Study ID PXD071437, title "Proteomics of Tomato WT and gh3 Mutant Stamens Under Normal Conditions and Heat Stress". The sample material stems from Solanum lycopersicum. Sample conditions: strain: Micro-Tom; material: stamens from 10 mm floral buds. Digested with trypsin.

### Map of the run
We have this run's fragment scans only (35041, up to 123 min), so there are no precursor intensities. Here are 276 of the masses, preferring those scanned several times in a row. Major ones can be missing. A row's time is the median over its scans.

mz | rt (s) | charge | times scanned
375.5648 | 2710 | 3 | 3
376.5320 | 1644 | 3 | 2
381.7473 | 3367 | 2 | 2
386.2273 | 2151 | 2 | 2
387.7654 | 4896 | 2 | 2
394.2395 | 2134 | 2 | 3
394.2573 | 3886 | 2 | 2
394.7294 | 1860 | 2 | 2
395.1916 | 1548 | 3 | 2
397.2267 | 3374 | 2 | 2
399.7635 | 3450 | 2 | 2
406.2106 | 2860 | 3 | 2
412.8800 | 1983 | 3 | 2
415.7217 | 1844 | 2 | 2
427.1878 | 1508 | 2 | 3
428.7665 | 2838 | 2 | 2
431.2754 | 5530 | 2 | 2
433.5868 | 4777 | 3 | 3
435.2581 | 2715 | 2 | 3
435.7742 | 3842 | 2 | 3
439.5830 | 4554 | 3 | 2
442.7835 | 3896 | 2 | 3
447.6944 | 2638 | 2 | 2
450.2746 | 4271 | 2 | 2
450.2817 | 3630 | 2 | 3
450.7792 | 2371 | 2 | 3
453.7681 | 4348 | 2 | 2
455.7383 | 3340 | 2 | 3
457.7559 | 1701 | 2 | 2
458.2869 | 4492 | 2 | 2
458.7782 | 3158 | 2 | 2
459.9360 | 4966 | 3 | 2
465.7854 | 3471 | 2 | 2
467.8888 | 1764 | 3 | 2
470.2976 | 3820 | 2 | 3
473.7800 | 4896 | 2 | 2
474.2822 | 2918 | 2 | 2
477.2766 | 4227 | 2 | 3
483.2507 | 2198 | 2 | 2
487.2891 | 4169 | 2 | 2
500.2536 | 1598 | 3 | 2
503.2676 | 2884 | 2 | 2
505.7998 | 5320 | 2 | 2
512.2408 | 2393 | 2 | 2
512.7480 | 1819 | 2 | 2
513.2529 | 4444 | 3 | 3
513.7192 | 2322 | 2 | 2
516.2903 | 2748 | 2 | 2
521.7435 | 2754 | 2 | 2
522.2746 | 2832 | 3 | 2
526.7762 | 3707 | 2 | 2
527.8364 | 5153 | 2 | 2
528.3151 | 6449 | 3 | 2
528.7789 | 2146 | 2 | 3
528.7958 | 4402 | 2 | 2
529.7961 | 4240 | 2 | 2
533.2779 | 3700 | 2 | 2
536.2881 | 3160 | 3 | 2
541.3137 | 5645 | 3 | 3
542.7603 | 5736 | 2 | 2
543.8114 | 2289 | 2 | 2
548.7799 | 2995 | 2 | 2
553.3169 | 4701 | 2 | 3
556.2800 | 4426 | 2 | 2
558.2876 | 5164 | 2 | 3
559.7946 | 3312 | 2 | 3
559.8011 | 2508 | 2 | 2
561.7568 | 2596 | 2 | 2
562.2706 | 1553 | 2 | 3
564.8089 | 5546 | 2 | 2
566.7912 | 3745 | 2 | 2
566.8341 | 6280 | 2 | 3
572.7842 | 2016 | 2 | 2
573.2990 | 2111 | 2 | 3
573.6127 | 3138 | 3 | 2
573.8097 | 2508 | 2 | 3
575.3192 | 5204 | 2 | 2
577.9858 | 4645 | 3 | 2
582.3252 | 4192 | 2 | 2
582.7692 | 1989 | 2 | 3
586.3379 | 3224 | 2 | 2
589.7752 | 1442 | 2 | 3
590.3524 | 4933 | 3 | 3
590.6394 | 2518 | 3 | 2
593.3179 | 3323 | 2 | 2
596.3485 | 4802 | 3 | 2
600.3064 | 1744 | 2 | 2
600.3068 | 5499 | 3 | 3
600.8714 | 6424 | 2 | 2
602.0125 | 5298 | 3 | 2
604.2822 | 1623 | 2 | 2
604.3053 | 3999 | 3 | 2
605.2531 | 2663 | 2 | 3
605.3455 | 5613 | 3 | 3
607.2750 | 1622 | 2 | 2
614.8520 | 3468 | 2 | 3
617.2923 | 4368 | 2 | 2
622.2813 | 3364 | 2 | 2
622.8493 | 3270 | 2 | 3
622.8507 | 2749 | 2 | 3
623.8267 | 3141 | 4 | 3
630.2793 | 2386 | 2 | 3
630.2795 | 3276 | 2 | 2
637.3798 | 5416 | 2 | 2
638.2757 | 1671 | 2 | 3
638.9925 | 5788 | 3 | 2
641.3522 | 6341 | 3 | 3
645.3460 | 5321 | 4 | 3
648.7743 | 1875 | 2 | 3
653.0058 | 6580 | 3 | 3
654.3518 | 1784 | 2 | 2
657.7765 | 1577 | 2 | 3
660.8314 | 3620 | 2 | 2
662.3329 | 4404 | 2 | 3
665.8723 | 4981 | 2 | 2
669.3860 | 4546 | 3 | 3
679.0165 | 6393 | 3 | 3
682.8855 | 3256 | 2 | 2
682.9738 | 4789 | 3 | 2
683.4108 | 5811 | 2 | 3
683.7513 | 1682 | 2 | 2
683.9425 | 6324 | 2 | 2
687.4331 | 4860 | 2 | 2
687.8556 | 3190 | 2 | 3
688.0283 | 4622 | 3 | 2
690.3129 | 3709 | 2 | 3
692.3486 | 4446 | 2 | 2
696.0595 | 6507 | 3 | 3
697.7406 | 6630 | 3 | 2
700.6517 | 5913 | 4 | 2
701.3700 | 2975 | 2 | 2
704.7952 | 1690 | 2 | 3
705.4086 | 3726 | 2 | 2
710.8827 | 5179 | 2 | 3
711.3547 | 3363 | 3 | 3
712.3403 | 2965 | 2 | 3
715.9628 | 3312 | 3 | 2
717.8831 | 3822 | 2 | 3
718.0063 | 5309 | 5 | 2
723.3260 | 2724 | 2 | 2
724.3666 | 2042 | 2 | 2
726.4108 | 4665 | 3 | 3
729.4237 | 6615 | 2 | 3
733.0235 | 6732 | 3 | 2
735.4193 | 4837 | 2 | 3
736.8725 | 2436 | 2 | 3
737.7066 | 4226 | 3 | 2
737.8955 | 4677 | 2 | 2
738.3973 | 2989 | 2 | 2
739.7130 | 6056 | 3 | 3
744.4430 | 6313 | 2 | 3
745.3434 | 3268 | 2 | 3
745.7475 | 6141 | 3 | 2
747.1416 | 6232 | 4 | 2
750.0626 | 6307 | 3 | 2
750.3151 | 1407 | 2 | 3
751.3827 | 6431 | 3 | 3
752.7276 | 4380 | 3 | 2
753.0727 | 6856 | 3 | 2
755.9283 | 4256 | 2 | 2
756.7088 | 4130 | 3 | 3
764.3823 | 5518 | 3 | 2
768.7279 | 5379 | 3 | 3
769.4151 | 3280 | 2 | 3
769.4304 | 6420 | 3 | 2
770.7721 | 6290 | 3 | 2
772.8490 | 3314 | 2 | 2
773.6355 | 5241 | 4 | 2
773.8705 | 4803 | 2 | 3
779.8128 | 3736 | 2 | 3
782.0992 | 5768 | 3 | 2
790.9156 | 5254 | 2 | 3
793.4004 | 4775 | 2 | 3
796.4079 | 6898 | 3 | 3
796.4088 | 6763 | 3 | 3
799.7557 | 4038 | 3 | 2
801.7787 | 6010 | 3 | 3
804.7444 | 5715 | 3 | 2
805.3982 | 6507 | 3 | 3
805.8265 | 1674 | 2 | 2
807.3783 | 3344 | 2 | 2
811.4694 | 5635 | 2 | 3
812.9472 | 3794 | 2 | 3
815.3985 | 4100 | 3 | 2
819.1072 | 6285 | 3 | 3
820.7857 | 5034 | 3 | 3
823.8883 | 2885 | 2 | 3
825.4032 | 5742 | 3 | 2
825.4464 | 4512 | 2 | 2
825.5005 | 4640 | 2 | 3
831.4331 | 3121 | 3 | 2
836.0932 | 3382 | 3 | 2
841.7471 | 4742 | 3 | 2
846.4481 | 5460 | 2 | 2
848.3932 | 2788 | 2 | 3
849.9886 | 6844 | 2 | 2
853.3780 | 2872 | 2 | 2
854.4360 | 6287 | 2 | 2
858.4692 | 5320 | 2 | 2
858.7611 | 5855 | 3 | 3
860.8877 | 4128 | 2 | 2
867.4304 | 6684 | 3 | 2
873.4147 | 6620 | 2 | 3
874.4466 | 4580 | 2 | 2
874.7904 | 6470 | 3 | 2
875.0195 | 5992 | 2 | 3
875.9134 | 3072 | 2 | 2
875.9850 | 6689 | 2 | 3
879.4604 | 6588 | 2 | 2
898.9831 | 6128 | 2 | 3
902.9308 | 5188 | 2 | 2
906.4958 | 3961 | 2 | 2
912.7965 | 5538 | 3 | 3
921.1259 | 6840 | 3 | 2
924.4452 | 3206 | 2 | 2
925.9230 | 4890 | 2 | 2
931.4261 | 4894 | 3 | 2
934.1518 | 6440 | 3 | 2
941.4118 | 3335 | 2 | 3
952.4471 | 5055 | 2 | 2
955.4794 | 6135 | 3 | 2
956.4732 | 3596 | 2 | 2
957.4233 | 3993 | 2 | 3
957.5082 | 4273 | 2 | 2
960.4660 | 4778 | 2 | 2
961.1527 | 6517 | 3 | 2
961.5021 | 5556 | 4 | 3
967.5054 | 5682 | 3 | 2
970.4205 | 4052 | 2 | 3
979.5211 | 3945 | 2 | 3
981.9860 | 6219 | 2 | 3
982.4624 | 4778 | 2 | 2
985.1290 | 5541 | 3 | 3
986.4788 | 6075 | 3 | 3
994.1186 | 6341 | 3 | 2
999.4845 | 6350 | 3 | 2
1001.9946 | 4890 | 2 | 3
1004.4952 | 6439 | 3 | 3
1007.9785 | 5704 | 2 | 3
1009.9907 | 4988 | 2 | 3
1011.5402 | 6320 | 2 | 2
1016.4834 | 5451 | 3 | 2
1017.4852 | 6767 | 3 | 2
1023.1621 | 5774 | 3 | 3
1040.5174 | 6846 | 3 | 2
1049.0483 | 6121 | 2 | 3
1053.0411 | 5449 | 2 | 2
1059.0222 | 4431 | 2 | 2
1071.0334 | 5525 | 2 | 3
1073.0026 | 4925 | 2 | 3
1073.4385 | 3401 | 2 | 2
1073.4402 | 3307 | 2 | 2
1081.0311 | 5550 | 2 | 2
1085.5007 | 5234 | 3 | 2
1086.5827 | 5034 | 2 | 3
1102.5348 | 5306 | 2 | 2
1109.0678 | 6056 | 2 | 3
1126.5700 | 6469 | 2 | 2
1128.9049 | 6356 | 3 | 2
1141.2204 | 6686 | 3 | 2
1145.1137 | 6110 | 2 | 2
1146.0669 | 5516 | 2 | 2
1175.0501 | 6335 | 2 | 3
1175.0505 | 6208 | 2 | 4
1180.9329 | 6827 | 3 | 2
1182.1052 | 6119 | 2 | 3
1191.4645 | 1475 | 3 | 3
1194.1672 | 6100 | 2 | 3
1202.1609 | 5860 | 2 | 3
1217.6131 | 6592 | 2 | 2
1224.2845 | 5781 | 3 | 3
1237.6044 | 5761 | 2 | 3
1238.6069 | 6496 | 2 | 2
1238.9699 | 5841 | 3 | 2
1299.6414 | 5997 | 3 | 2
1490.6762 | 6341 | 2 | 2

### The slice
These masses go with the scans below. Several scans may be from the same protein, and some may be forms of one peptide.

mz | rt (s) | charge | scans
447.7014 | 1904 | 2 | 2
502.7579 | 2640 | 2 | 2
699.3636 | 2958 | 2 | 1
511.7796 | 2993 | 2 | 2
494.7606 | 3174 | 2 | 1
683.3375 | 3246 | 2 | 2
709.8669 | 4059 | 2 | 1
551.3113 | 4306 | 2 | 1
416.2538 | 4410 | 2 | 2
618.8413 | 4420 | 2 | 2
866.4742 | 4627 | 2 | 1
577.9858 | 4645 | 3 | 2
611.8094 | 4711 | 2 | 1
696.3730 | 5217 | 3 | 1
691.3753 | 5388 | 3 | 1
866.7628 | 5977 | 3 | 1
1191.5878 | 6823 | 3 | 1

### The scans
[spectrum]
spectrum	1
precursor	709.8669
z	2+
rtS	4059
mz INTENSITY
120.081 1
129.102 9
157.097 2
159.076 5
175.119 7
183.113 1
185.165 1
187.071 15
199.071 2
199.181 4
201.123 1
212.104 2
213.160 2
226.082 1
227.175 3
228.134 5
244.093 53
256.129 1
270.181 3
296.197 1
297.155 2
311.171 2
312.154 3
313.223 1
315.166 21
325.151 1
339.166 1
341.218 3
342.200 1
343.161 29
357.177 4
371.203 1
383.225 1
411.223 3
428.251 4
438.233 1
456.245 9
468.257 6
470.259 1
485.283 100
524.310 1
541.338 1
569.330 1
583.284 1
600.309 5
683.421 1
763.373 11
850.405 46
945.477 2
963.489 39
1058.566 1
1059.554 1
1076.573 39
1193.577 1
Possible sequences:
1) DAGVLLSYDPNVR | 0.99
Fragment annotation: 129.102 int(GV-CO), 157.097 int(GV), 159.076 a2, 175.119 y1, 183.113 int(LS-H2O), 185.165 int(VL-CO), 187.071 b2, 199.181 int(LL-CO), 201.123 int(LS), 212.104 int(PN), 213.160 int(VL), 226.082 b3-H2O, 227.175 int(LL), 228.134 int(AGV), 244.093 b3, 270.181 int(GVL), 311.171 int(PNV), 315.166 a4, 325.151 b4-H2O, 341.218 int(AGVL), 343.161 b4, 371.203 y3-NH3, 428.251 a5, 438.233 b5-H2O, 456.245 b5, 468.257 y4-NH3, 485.283 y4, 541.338 a6, 569.330 b6, 583.284 y5-NH3, 600.309 y5, 763.373 y6, 850.405 y7, 945.477 y8-H2O, 963.489 y8, 1058.566 y9-H2O, 1059.554 y9-NH3, 1076.573 y9

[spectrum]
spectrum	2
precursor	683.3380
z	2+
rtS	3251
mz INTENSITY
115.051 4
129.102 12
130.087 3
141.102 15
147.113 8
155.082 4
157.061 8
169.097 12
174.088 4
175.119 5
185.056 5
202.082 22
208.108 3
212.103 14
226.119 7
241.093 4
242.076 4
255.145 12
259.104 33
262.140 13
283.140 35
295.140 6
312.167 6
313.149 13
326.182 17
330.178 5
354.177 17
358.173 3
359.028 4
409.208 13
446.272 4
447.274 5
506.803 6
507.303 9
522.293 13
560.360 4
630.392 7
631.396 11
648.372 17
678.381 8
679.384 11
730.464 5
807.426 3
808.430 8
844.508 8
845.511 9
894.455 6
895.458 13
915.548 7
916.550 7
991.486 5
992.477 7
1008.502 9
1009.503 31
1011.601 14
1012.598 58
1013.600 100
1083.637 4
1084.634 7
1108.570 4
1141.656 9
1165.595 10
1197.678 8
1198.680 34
Possible sequences:
1) SNGVNSEGVLFDK | 0.99
Fragment annotation: 129.102 y1-H2O, 130.087 y1-NH3, 147.113 y1, 174.088 a2, 185.056 b2-NH3, 202.082 b2, 241.093 b3-H2O, 242.076 b3-NH3, 259.104 b3, 262.140 y2, 330.178 a4, 358.173 b4, 409.208 y3, 522.293 y4, 678.381 y6, 807.426 y7, 894.455 y8, 1008.502 y9
Probable second peptide in the scan: APGGAPANVAIAVTR (2+, m/z 682.89): 169.097 b2, 175.119 y1, 226.119 b3, 283.140 b4, 354.177 b5, 446.272 y4, 630.392 y6, 1011.601 y10

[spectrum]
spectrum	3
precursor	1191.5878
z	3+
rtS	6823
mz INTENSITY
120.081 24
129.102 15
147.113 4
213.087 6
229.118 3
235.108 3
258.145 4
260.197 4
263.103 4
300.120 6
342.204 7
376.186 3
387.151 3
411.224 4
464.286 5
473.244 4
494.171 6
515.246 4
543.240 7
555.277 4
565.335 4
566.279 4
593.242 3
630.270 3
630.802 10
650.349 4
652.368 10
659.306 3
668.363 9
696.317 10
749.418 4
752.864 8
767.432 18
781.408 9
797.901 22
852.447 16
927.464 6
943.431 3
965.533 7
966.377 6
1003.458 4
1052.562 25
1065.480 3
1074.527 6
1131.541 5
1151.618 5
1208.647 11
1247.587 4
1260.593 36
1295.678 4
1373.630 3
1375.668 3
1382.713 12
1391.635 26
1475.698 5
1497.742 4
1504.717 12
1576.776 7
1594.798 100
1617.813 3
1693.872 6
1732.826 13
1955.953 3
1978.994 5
Possible sequences:
1) [Acetyl]-SKPAEIVC[Carbamidomethyl]FGEMLIDFVPDSSGVSLAESTGFLK | 0.99
Fragment annotation: 120.081 imm F, 129.102 y1-H2O, 147.113 y1, 213.087 int(PD), 229.118 int(ID), 235.108 int(DF-CO), 258.145 b2, 260.197 y2, 263.103 int(DF), 300.120 int(PDS), 342.204 int(EIV), 376.186 int(IDF), 387.151 int(PDSS), 411.224 int(PAEI), 464.286 y4, 473.244 int(MLID), 494.171 int(C[Carbamidomethyl]FGE), 543.240 int(PDSSGV), 555.277 b5, 565.335 y5, 566.279 b10++, 630.802 b11++, 650.349 b6-H2O, 652.368 y6, 668.363 b6, 696.317 b12++, 749.418 b7-H2O, 752.864 b13++, 767.432 b7, 781.408 y7, 797.901 y16++, 852.447 y8, 927.464 b8, 965.533 y9, 1052.562 y10, 1074.527 b9, 1131.541 b10, 1151.618 y11, 1208.647 y12, 1260.593 b11, 1295.678 y13, 1373.630 b12-H2O, 1382.713 y14, 1391.635 b12, 1497.742 y15, 1504.717 b13, 1576.776 y16-H2O, 1594.798 y16, 1617.813 b14, 1693.872 y17, 1732.826 b15, 1955.953 y19

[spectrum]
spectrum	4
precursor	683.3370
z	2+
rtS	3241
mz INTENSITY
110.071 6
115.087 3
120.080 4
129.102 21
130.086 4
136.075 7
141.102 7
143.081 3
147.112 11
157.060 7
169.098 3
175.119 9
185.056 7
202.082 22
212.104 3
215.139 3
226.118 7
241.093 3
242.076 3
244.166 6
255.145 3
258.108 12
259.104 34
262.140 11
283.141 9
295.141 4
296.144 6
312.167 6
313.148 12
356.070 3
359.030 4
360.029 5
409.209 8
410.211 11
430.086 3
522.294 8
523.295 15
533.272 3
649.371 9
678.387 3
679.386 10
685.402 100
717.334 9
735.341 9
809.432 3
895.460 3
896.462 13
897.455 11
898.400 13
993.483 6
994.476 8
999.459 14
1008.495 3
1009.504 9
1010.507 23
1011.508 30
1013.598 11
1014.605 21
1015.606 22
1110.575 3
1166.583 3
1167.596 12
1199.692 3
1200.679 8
The same precursor as scan 2 and at about the same time. Recurring here: scan 2's b2, b3, y1, y2, y3, y4, y6 and y9.
Possible sequences:
1) SNGVNSEGVLFDK | 0.99
Fragment annotation: 120.080 imm F, 129.102 y1-H2O, 130.086 y1-NH3, 147.112 y1, 185.056 b2-NH3, 202.082 b2, 241.093 b3-H2O, 242.076 b3-NH3, 259.104 b3, 262.140 y2, 409.209 y3, 522.294 y4, 678.387 y6, 1008.495 y9

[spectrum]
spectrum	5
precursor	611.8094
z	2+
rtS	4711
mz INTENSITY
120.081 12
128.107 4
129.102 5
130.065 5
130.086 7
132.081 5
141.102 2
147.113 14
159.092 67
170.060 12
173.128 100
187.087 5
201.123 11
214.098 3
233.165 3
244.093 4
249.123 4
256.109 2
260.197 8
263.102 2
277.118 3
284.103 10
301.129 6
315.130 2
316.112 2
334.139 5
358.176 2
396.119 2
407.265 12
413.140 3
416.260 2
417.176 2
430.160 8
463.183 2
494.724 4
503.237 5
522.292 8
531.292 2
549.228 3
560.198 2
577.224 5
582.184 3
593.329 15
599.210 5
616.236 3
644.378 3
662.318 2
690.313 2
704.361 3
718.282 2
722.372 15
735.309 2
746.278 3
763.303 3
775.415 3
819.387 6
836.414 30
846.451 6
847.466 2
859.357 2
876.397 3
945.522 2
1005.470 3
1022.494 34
Possible sequences:
1) SIWNEADFIK | 0.99
Fragment annotation: 120.081 imm F, 129.102 y1-H2O, 130.086 y1-NH3, 147.113 y1, 159.092 imm W, 173.128 a2, 201.123 b2, 244.093 int(NE), 260.197 y2, 263.102 int(DF), 301.129 int(WN), 315.130 int(NEA), 316.112 int(EAD), 334.139 int(ADF), 407.265 y3, 463.183 int(EADF), 503.237 y8-NH3++, 522.292 y4, 593.329 y5, 704.361 y6-H2O, 722.372 y6, 819.387 y7-NH3, 836.414 y7, 1005.470 y8-NH3, 1022.494 y8

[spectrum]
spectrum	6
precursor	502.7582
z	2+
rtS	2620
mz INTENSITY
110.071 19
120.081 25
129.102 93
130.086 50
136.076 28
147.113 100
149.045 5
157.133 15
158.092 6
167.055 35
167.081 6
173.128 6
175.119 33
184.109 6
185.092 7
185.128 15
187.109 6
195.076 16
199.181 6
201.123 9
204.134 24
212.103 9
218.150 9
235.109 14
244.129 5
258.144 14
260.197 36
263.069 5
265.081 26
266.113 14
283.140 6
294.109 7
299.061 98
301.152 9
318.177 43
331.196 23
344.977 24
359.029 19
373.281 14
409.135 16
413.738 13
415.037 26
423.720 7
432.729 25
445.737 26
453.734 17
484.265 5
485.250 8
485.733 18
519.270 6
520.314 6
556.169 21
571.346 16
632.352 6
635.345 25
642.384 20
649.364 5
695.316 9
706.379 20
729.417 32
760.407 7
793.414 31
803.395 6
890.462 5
Possible sequences:
1) NPSADM[Oxidation]LLK | 0.99
Fragment annotation: 129.102 y1-H2O, 130.086 y1-NH3, 147.113 y1, 184.109 a2, 195.076 b2-NH3, 212.103 b2, 260.197 y2, 318.177 y5++, 373.281 y3, 413.738 y8-CH4SO++, 445.737 y8++, 520.314 y4, 571.346 y5-CH4SO, 635.345 y5, 642.384 y6-CH4SO, 706.379 y6, 729.417 y7-CH4SO, 793.414 y7, 890.462 y8

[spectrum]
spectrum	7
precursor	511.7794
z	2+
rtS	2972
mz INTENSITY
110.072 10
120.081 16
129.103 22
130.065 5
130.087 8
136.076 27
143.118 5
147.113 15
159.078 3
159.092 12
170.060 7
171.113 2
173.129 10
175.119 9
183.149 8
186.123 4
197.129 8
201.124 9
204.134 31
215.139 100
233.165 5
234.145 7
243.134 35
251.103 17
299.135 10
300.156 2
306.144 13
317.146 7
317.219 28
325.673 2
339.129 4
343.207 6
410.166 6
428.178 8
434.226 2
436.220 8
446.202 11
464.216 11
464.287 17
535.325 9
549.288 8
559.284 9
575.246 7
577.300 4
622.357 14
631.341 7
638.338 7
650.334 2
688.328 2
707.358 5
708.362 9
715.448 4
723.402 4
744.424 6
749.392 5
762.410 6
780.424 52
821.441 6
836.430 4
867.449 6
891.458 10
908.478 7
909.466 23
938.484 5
Possible sequences:
1) LEGTSAFIGK | 0.99
Fragment annotation: 120.081 imm F, 129.103 y1-H2O, 130.087 y1-NH3, 143.118 int(IG-CO), 147.113 y1, 159.078 int(GT), 171.113 int(IG), 186.123 y2-H2O, 204.134 y2, 215.139 a2, 243.134 b2, 300.156 b3, 306.144 int(SAF), 317.146 int(GTSA), 317.219 y3, 464.287 y4, 535.325 y5, 622.357 y6, 688.328 b7-H2O, 723.402 y7, 762.410 y8-H2O, 780.424 y8, 891.458 y9-H2O, 909.466 y9

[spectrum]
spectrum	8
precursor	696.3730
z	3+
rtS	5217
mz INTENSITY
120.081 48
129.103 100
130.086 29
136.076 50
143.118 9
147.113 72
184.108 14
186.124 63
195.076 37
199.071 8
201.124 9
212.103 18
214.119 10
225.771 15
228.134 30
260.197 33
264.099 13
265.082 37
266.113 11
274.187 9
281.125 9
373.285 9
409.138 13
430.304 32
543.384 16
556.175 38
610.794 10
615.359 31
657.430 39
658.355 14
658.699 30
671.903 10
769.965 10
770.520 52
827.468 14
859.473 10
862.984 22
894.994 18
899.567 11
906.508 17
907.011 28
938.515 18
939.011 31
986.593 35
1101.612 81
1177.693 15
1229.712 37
Against scan 6, this peptide measures about 1082.60 Da heavier. Shared peaks include that scan's b2, y1, y2 and y3. Shifted by that mass, divided by the ion's charge: that scan's y5++ to 859.473 (y15++ here).
Possible sequences:
1) NPSADM[Oxidation]LLKDSELNLGLIK | 0.99
Fragment annotation: 129.103 y1-H2O, 130.086 y1-NH3, 147.113 y1, 184.108 a2, 195.076 b2-NH3, 212.103 b2, 228.134 int(LN), 260.197 y2, 281.125 b3-H2O, 373.285 y3, 430.304 y4, 543.384 y5, 615.359 y11++, 657.430 y6, 671.903 y12++, 770.520 y7, 859.473 y15++, 894.994 y16++, 899.567 y8, 906.508 y17-CH4SO++, 907.011 y17-CH4SO++ M+1, 938.515 y17++, 939.011 y17++ M+1, 986.593 y9, 1101.612 y10, 1229.712 y11

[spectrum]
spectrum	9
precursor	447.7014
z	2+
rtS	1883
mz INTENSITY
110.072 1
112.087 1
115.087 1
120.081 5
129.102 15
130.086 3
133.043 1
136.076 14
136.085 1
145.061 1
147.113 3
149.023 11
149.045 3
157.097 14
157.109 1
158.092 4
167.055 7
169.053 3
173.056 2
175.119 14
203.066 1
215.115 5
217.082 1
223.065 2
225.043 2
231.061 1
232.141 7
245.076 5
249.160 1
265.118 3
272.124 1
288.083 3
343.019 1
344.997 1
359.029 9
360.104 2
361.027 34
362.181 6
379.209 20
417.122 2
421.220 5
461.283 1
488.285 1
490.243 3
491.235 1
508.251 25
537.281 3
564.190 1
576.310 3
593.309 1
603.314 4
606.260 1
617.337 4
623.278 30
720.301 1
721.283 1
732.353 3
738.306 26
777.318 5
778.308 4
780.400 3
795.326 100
Possible sequences:
1) VGDDEFGR | 0.99
Fragment annotation: 112.087 imm R-NH3, 120.081 imm F, 129.102 a2, 145.061 int(GD-CO), 157.097 b2, 157.109 y1-H2O, 158.092 y1-NH3, 173.056 int(GD), 175.119 y1, 203.066 int(DD-CO), 215.115 y2-NH3, 217.082 int(DE-CO), 231.061 int(DD), 232.141 y2, 245.076 int(DE), 272.124 b3, 288.083 int(GDD), 360.104 int(DDE), 362.181 y3-NH3, 379.209 y3, 417.122 int(GDDE), 490.243 y4-H2O, 508.251 y4, 623.278 y5, 720.301 y6-H2O, 721.283 y6-NH3, 738.306 y6, 777.318 y7-H2O, 778.308 y7-NH3, 795.326 y7

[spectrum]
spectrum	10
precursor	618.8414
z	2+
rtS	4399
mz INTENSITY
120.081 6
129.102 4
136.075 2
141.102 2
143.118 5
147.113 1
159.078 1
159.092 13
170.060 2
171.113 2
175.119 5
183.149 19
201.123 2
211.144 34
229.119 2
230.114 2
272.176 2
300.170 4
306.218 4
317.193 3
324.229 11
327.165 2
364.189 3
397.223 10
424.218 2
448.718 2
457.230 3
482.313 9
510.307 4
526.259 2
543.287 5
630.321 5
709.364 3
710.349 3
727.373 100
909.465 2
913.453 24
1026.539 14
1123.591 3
Possible sequences:
1) LPLWPSPEAAR | 0.99
Fragment annotation: 159.092 imm W, 175.119 y1, 183.149 a2, 211.144 b2, 300.170 y3-NH3, 306.218 b3-H2O, 317.193 y3, 324.229 b3, 364.189 y7++, 397.223 int(PLW), 448.718 y8-NH3++, 457.230 y8++, 482.313 a4, 510.307 b4, 526.259 y5-NH3, 543.287 y5, 630.321 y6, 709.364 y7-H2O, 710.349 y7-NH3, 727.373 y7, 913.453 y8, 1026.539 y9, 1123.591 y10

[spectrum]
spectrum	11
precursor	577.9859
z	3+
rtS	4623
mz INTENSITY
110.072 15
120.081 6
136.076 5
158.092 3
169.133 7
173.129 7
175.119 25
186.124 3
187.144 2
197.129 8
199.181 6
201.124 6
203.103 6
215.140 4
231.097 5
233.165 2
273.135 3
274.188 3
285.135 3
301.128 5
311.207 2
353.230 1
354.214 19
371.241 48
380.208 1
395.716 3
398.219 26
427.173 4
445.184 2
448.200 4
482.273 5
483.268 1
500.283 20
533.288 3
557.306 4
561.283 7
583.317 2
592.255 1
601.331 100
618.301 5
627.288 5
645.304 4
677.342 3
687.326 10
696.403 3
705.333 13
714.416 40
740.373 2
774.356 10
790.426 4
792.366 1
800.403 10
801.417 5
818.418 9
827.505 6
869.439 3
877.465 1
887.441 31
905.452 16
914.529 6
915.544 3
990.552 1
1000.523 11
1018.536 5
Possible sequences:
1) IFHYGSISLITEPVR | 0.99
Fragment annotation: 110.072 imm H, 120.081 imm F, 136.076 imm Y, 158.092 y1-NH3, 169.133 int(PV-CO), 173.129 int(SI-CO), 175.119 y1, 186.124 y3++, 187.144 int(IT-CO), 197.129 int(PV), 201.124 int(SI), 203.103 int(TE-CO), 215.140 int(IT), 231.097 int(TE), 233.165 a2, 273.135 int(HY-CO), 274.188 y2, 285.135 int(FH), 301.128 int(HY), 353.230 y3-H2O, 354.214 y3-NH3, 371.241 y3, 380.208 b3-H2O, 398.219 b3, 445.184 int(HYGS), 448.200 int(FHY), 482.273 y4-H2O, 500.283 y4, 533.288 a4, 557.306 b10-H2O++, 561.283 b4, 583.317 y5-H2O, 601.331 y5, 618.301 b5, 677.342 a6, 687.326 b6-H2O, 696.403 y6-H2O, 705.333 b6, 714.416 y6, 790.426 a7, 800.403 b7-H2O, 801.417 y14-NH3++, 818.418 b7, 827.505 y7, 887.441 b8-H2O, 905.452 b8, 914.529 y8, 1000.523 b9-H2O, 1018.536 b9

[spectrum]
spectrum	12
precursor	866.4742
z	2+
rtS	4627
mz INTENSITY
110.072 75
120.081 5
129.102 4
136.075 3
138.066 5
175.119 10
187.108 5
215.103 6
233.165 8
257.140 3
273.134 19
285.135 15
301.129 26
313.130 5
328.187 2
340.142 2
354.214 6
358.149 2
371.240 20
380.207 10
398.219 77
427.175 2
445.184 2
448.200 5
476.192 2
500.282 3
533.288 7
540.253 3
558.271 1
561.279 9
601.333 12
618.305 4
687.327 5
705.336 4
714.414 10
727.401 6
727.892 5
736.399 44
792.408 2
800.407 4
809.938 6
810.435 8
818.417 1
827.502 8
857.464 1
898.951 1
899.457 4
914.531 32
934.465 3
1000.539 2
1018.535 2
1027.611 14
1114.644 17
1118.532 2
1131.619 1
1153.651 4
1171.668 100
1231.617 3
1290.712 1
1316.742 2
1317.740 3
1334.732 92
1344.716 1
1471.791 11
Same neutral mass as scan 11, at another charge and at about the same time. Recurring here: scan 11's b9, y1, y3, y4, y5, y6, y7 and y8.
Possible sequences:
1) IFHYGSISLITEPVR | 0.99
Fragment annotation: 110.072 imm H, 120.081 imm F, 136.075 imm Y, 175.119 y1, 233.165 a2, 257.140 int(FH-CO), 273.134 int(HY-CO), 285.135 int(FH), 301.129 int(HY), 354.214 y3-NH3, 358.149 int(HYG), 371.240 y3, 380.207 b3-H2O, 398.219 b3, 445.184 int(HYGS), 448.200 int(FHY), 500.282 y4, 533.288 a4, 561.279 b4, 601.333 y5, 618.305 b5, 687.327 b6-H2O, 705.336 b6, 714.414 y6, 727.401 y13-H2O++, 727.892 y13-NH3++, 736.399 y13++, 800.407 b7-H2O, 809.938 y14++, 810.435 y14++ M+1, 818.417 b7, 827.502 y7, 857.464 parent-H2O++, 914.531 y8, 1018.535 b9, 1027.611 y9, 1114.644 y10, 1131.619 b10, 1153.651 y11-H2O, 1171.668 y11, 1334.732 y12, 1471.791 y13

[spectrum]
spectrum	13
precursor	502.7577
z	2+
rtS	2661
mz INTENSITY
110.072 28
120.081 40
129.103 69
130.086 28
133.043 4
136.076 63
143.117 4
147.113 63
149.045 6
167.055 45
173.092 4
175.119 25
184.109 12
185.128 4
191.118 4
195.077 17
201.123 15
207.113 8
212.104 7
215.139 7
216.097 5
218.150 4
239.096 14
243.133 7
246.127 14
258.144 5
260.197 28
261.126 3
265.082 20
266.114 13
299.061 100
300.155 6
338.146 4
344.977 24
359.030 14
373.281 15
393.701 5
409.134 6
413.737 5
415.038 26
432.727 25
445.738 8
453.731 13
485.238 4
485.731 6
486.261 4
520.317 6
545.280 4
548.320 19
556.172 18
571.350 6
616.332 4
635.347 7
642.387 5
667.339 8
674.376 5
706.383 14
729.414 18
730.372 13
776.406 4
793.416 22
The same precursor as scan 6. Shared peaks include scan 6's y1, y2, y3, y4, y5, y6, y7 and y8++.
Possible sequences:
1) NPSADM[Oxidation]LLK | 0.99
Fragment annotation: 129.103 y1-H2O, 130.086 y1-NH3, 147.113 y1, 184.109 a2, 195.077 b2-NH3, 212.104 b2, 260.197 y2, 373.281 y3, 413.737 y8-CH4SO++, 445.738 y8++, 520.317 y4, 571.350 y5-CH4SO, 635.347 y5, 642.387 y6-CH4SO, 706.383 y6, 729.414 y7-CH4SO, 793.416 y7

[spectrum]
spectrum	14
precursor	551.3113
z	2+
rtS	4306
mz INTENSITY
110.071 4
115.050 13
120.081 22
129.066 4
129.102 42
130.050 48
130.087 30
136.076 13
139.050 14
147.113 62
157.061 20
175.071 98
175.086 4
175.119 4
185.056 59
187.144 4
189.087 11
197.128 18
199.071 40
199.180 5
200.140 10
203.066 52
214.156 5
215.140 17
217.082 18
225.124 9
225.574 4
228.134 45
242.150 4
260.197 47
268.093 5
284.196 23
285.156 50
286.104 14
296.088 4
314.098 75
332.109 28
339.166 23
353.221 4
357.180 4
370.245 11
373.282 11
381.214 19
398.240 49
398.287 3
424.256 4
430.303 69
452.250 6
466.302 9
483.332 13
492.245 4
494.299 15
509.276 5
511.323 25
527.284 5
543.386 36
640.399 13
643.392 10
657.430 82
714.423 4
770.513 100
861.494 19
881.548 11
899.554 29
Compared with scan 8, this peptide measures about 985.49 Da lighter. Recurring here: scan 8's y1, y2, y3, y4, y5, y6, y7 and y8.
Possible sequences:
1) DSELNLGLIK | 0.99
Fragment annotation: 129.102 y1-H2O, 130.087 y1-NH3, 147.113 y1, 175.071 a2, 185.056 b2-H2O, 189.087 int(SE-CO), 199.071 int(SE-H2O), 200.140 int(LN-CO), 203.066 b2, 217.082 int(SE), 228.134 int(LN), 260.197 y2, 284.196 int(LGL), 285.156 int(NLG), 314.098 b3-H2O, 332.109 b3, 339.166 int(ELN-H2O), 357.180 int(ELN), 373.282 y3, 398.240 int(LNLG), 430.303 y4, 543.386 y5, 640.399 y6-NH3, 657.430 y6, 770.513 y7, 881.548 y8-H2O, 899.554 y8

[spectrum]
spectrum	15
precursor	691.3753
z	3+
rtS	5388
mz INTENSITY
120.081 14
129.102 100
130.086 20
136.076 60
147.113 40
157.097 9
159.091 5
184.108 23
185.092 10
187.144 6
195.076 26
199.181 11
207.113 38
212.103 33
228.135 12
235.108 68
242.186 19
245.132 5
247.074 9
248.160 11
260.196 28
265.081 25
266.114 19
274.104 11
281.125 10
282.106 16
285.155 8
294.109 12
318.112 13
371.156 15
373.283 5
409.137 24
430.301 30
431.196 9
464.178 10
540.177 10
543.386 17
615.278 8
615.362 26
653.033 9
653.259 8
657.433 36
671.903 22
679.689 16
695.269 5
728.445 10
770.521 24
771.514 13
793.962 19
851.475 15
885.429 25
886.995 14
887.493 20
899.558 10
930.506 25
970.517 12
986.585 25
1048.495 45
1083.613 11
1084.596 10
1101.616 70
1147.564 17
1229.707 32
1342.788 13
Possible sequences:
1) NPSADMLLKDSELNLGLIK selected as M+1 | 0.99
Fragment annotation: 129.102 y1-H2O, 130.086 y1-NH3, 147.113 y1, 157.097 int(PS-CO), 184.108 a2, 185.092 int(PS), 187.144 y3++, 195.076 b2-NH3, 212.103 b2, 228.135 int(LN), 242.186 y2-H2O, 245.132 int(ML), 247.074 int(DM), 260.196 y2, 274.104 int(SAD), 281.125 b3-H2O, 282.106 b3-NH3, 285.155 int(NLG), 318.112 int(ADM), 371.156 int(PSAD), 373.283 y3, 430.301 y4, 431.196 int(ADML), 543.386 y5, 615.278 int(PSADML), 615.362 y11++, 657.433 y6, 671.903 y12++, 728.445 y13++, 770.521 y7, 793.962 y14++, 851.475 y15++, 886.995 y16++, 887.493 y16++ M+1, 899.558 y8, 930.506 y17++, 970.517 b9, 986.585 y9, 1083.613 y10-H2O, 1084.596 y10-NH3, 1101.616 y10, 1229.707 y11, 1342.788 y12

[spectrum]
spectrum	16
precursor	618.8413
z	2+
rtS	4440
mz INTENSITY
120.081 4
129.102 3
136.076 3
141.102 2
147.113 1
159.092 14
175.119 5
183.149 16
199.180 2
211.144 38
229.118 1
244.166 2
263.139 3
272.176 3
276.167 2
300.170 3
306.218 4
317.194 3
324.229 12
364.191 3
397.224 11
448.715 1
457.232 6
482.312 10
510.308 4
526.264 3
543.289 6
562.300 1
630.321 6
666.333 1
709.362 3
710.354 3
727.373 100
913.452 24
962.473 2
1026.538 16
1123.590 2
Same precursor as scan 10. Shared peaks include that scan's y5, y6, y7, y7++, y8, y8++, y9 and y10.
Possible sequences:
1) LPLWPSPEAAR | 0.99
Fragment annotation: 159.092 imm W, 175.119 y1, 183.149 a2, 211.144 b2, 263.139 y5-H2O++, 300.170 y3-NH3, 306.218 b3-H2O, 317.194 y3, 324.229 b3, 364.191 y7++, 397.224 int(PLW), 448.715 y8-NH3++, 457.232 y8++, 482.312 a4, 510.308 b4, 526.264 y5-NH3, 543.289 y5, 562.300 y10++, 630.321 y6, 709.362 y7-H2O, 710.354 y7-NH3, 727.373 y7, 913.452 y8, 1026.538 y9, 1123.590 y10

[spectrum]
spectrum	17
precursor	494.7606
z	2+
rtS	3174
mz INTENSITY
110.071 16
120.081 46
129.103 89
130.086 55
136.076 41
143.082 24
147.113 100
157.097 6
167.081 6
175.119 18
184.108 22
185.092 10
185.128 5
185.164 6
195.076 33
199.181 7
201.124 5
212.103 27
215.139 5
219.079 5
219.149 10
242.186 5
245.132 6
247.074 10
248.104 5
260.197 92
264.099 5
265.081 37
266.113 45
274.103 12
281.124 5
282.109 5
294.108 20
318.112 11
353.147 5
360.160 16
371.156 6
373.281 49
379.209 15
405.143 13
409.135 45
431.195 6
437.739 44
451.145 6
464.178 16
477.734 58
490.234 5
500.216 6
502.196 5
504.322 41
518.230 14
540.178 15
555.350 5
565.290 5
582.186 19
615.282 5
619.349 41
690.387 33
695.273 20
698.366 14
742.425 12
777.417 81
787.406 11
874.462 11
Compared with scan 13, this peptide measures about 15.99 Da lighter. Shared peaks include scan 13's b2, y1, y2 and y3. Moved by the same mass, divided by the ion's charge: scan 13's y4 to 504.322, y5 to 619.349, y6 to 690.387, y7 to 777.417, y8++ to 437.739.
Possible sequences:
1) NPSADMLLK | 0.99
Fragment annotation: 129.103 y1-H2O, 130.086 y1-NH3, 147.113 y1, 157.097 int(PS-CO), 167.081 int(PS-H2O), 184.108 a2, 185.092 int(PS), 195.076 b2-NH3, 212.103 b2, 219.079 int(DM-CO), 242.186 y2-H2O, 245.132 int(ML), 247.074 int(DM), 260.197 y2, 274.103 int(SAD), 281.124 b3-H2O, 282.109 b3-NH3, 318.112 int(ADM), 353.147 b4-NH3, 360.160 int(DML), 371.156 int(PSAD), 373.281 y3, 405.143 int(SADM), 431.195 int(ADML), 437.739 y8++, 502.196 int(PSADM), 504.322 y4, 615.282 int(PSADML), 619.349 y5, 690.387 y6, 777.417 y7, 874.462 y8

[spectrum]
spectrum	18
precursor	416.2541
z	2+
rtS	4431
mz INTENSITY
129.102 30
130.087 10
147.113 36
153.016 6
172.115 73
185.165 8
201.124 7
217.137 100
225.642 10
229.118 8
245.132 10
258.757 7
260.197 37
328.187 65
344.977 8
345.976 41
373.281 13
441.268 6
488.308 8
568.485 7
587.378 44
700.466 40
Possible sequences:
1) MLVDILK | 0.99
Fragment annotation: 129.102 y1-H2O, 130.087 y1-NH3, 147.113 y1, 201.124 int(DI-CO), 217.137 a2, 229.118 int(DI), 245.132 b2, 260.197 y2, 328.187 int(LVD), 373.281 y3, 441.268 int(LVDI), 488.308 y4, 587.378 y5, 700.466 y6

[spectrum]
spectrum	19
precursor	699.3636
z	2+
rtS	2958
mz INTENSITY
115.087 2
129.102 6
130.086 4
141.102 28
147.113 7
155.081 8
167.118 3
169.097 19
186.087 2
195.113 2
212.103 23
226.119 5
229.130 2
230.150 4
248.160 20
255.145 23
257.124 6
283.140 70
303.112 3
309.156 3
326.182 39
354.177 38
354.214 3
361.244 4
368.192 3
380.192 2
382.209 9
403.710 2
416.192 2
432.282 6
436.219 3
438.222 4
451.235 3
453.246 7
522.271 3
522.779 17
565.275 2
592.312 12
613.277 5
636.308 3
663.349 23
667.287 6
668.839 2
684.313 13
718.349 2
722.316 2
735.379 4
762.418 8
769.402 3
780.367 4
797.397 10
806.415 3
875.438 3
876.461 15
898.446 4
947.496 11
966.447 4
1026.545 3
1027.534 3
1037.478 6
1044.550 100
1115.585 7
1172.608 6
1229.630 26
Possible sequences:
1) APGGAPANVAC[Carbamidomethyl]AITK | 0.98
Fragment annotation: 129.102 y1-H2O, 130.086 y1-NH3, 141.102 a2, 147.113 y1, 155.081 int(PG), 169.097 b2, 186.087 int(AN), 212.103 int(PGG), 226.119 b3, 230.150 y2-H2O, 248.160 y2, 255.145 a4, 283.140 b4, 303.112 int(AC[Carbamidomethyl]A), 326.182 a5, 354.177 b5, 361.244 y3, 380.192 int(PGGAP), 382.209 int(PANV), 432.282 y4, 453.246 int(PANVA), 522.271 b7, 522.779 y10++, 592.312 y5, 613.277 int(PANVAC[Carbamidomethyl]), 636.308 b8, 663.349 y6, 718.349 b9-NH3, 735.379 b9, 762.418 y7, 806.415 b10, 876.461 y8, 947.496 y9, 966.447 b11, 1026.545 y10-H2O, 1037.478 b12, 1044.550 y10, 1115.585 y11, 1172.608 y12, 1229.630 y13

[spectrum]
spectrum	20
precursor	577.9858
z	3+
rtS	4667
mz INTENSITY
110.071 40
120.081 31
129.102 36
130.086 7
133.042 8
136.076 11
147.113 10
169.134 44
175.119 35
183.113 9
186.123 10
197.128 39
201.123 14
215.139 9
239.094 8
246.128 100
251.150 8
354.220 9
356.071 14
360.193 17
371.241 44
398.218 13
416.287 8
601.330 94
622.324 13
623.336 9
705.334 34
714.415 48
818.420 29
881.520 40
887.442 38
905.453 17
The same precursor as scan 11. The peaks in common include that scan's b6, b7, b8, y1, y3, y3++, y5 and y6.
Possible sequences:
1) IFHYGSISLITEPVR | 0.99
Fragment annotation: 110.071 imm H, 120.081 imm F, 136.076 imm Y, 169.134 int(PV-CO), 175.119 y1, 183.113 int(SI-H2O), 186.123 y3++, 197.128 int(PV), 201.123 int(SI), 215.139 int(IT), 371.241 y3, 398.218 b3, 601.330 y5, 705.334 b6, 714.415 y6, 818.420 b7, 887.442 b8-H2O, 905.453 b8

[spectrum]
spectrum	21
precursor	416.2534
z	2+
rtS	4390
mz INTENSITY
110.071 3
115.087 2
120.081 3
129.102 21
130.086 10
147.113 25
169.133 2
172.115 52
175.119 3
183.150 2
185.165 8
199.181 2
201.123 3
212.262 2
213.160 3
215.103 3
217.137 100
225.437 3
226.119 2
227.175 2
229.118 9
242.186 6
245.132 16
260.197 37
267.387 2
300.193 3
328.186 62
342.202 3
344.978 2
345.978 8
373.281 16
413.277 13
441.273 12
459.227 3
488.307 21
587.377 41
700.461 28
Same precursor as scan 18. Shared peaks include scan 18's b2, y1, y2, y3, y4, y5 and y6.
Possible sequences:
1) MLVDILK | 0.99
Fragment annotation: 129.102 y1-H2O, 130.086 y1-NH3, 147.113 y1, 185.165 int(LV-CO), 199.181 int(IL-CO), 201.123 int(DI-CO), 213.160 int(LV), 215.103 int(VD), 217.137 a2, 227.175 int(IL), 229.118 int(DI), 242.186 y2-H2O, 245.132 b2, 260.197 y2, 328.186 int(LVD), 342.202 int(DIL), 373.281 y3, 441.273 int(LVDI), 459.227 b4, 488.307 y4, 587.377 y5, 700.461 y6

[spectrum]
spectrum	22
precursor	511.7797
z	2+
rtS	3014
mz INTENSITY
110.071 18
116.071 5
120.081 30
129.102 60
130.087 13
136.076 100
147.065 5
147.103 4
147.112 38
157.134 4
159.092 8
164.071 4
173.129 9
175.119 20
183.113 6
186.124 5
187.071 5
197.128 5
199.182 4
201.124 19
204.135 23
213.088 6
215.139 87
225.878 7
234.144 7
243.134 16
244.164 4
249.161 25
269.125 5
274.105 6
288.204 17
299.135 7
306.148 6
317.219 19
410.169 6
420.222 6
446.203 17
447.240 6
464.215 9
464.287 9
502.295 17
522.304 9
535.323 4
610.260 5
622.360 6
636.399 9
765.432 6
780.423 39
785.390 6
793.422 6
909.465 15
Same precursor as scan 7. Recurring here: scan 7's y1, y2, y3, y4, y5, y6, y8 and y9.
Possible sequences:
1) LEGTSAFIGK | 0.99
Fragment annotation: 120.081 imm F, 129.102 y1-H2O, 130.087 y1-NH3, 147.112 y1, 186.124 y2-H2O, 204.135 y2, 215.139 a2, 243.134 b2, 317.219 y3, 464.287 y4, 535.323 y5, 622.360 y6, 780.423 y8, 909.465 y9

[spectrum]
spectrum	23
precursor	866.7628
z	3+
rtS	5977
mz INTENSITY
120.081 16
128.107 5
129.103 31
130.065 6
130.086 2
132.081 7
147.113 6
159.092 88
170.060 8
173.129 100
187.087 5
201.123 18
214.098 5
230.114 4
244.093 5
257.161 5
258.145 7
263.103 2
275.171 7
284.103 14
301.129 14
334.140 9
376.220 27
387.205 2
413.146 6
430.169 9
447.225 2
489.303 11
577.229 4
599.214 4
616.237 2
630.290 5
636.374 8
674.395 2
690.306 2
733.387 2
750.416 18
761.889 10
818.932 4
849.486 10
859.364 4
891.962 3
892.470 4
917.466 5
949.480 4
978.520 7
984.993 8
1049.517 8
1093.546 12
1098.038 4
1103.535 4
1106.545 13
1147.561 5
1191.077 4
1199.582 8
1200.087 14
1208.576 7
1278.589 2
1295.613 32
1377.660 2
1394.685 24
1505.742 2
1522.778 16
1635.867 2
Compared with scan 5, the neutral mass is about 1375.66 Da heavier. Shared peaks include scan 5's b2 and y1. Shifted by that mass: scan 5's y2 to 1635.867 (y14 here).
Possible sequences:
1) SIWNEADFIKVSDDEVNFLTQK | 0.99
Fragment annotation: 120.081 imm F, 129.103 y1-H2O, 130.086 y1-NH3, 147.113 y1, 159.092 imm W, 173.129 a2, 201.123 b2, 230.114 int(TQ), 244.093 int(NE), 257.161 y2-H2O, 258.145 y2-NH3, 263.103 int(DF), 275.171 y2, 301.129 int(WN), 334.140 int(ADF), 376.220 y3, 387.205 b3, 430.169 int(WNE), 447.225 int(ADFI), 489.303 y4, 630.290 b5, 636.374 y5, 733.387 y6-NH3, 750.416 y6, 761.889 y13++, 849.486 y7, 891.962 y15++, 892.470 y15++ M+1, 949.480 y16++, 978.520 y8, 984.993 y17++, 1049.517 y18++, 1093.546 y9, 1098.038 y19-NH3++, 1103.535 b19-NH3++, 1106.545 y19++, 1191.077 y20-NH3++, 1199.582 y20++, 1200.087 y20++ M+1, 1208.576 y10, 1278.589 y11-NH3, 1295.613 y11, 1377.660 y12-NH3, 1394.685 y12, 1505.742 b13, 1522.778 y13, 1635.867 y14

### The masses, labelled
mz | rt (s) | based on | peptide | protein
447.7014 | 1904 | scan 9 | VGDDEFGR | Fructokinase-2 (A0A3Q7IVX9)
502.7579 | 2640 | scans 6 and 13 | NPSADM[Oxidation]LLK | Fructokinase-2 (A0A3Q7IVX9)
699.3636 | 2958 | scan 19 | APGGAPANVAC[Carbamidomethyl]AITK | Fructokinase-2 (A0A3Q7IVX9)
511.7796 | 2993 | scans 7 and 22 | LEGTSAFIGK | Fructokinase-2 (A0A3Q7IVX9)
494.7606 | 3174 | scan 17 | NPSADMLLK | Fructokinase-2 (A0A3Q7IVX9)
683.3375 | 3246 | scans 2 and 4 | SNGVNSEGVLFDK | Fructokinase-2 (A0A3Q7IVX9)
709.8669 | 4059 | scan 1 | DAGVLLSYDPNVR | Fructokinase-2 (A0A3Q7IVX9)
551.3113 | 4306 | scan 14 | DSELNLGLIK | Fructokinase-2 (A0A3Q7IVX9)
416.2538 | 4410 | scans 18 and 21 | MLVDILK | Fructokinase-2 (A0A3Q7IVX9)
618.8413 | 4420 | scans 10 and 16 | LPLWPSPEAAR | Fructokinase-2 (A0A3Q7IVX9)
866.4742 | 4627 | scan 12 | IFHYGSISLITEPVR | Fructokinase-2 (A0A3Q7IVX9)
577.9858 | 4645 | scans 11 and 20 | IFHYGSISLITEPVR | Fructokinase-2 (A0A3Q7IVX9)
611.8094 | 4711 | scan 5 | SIWNEADFIK | Fructokinase-2 (A0A3Q7IVX9)
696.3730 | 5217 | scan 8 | NPSADM[Oxidation]LLKDSELNLGLIK | Fructokinase-2 (A0A3Q7IVX9)
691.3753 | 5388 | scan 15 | NPSADMLLKDSELNLGLIK selected as M+1 | Fructokinase-2 (A0A3Q7IVX9)
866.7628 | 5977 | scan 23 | SIWNEADFIKVSDDEVNFLTQK | Fructokinase-2 (A0A3Q7IVX9)
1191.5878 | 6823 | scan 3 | [Acetyl]-SKPAEIVC[Carbamidomethyl]FGEMLIDFVPDSSGVSLAESTGFLK | Fructokinase-2 (A0A3Q7IVX9)

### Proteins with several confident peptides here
- Scans 1, 2, 3, 4, 5, 6, 7, 8, 9, 10, 11, 12, 13, 14, 15, 16, 17, 18, 19, 20, 21, 22 and 23: 14 peptides of Fructokinase-2 (LOC101261091, A0A3Q7IVX9). These scans cover residues 2-87, 111-129, 133-147, 159-182 and 187-208 of its 325 residues.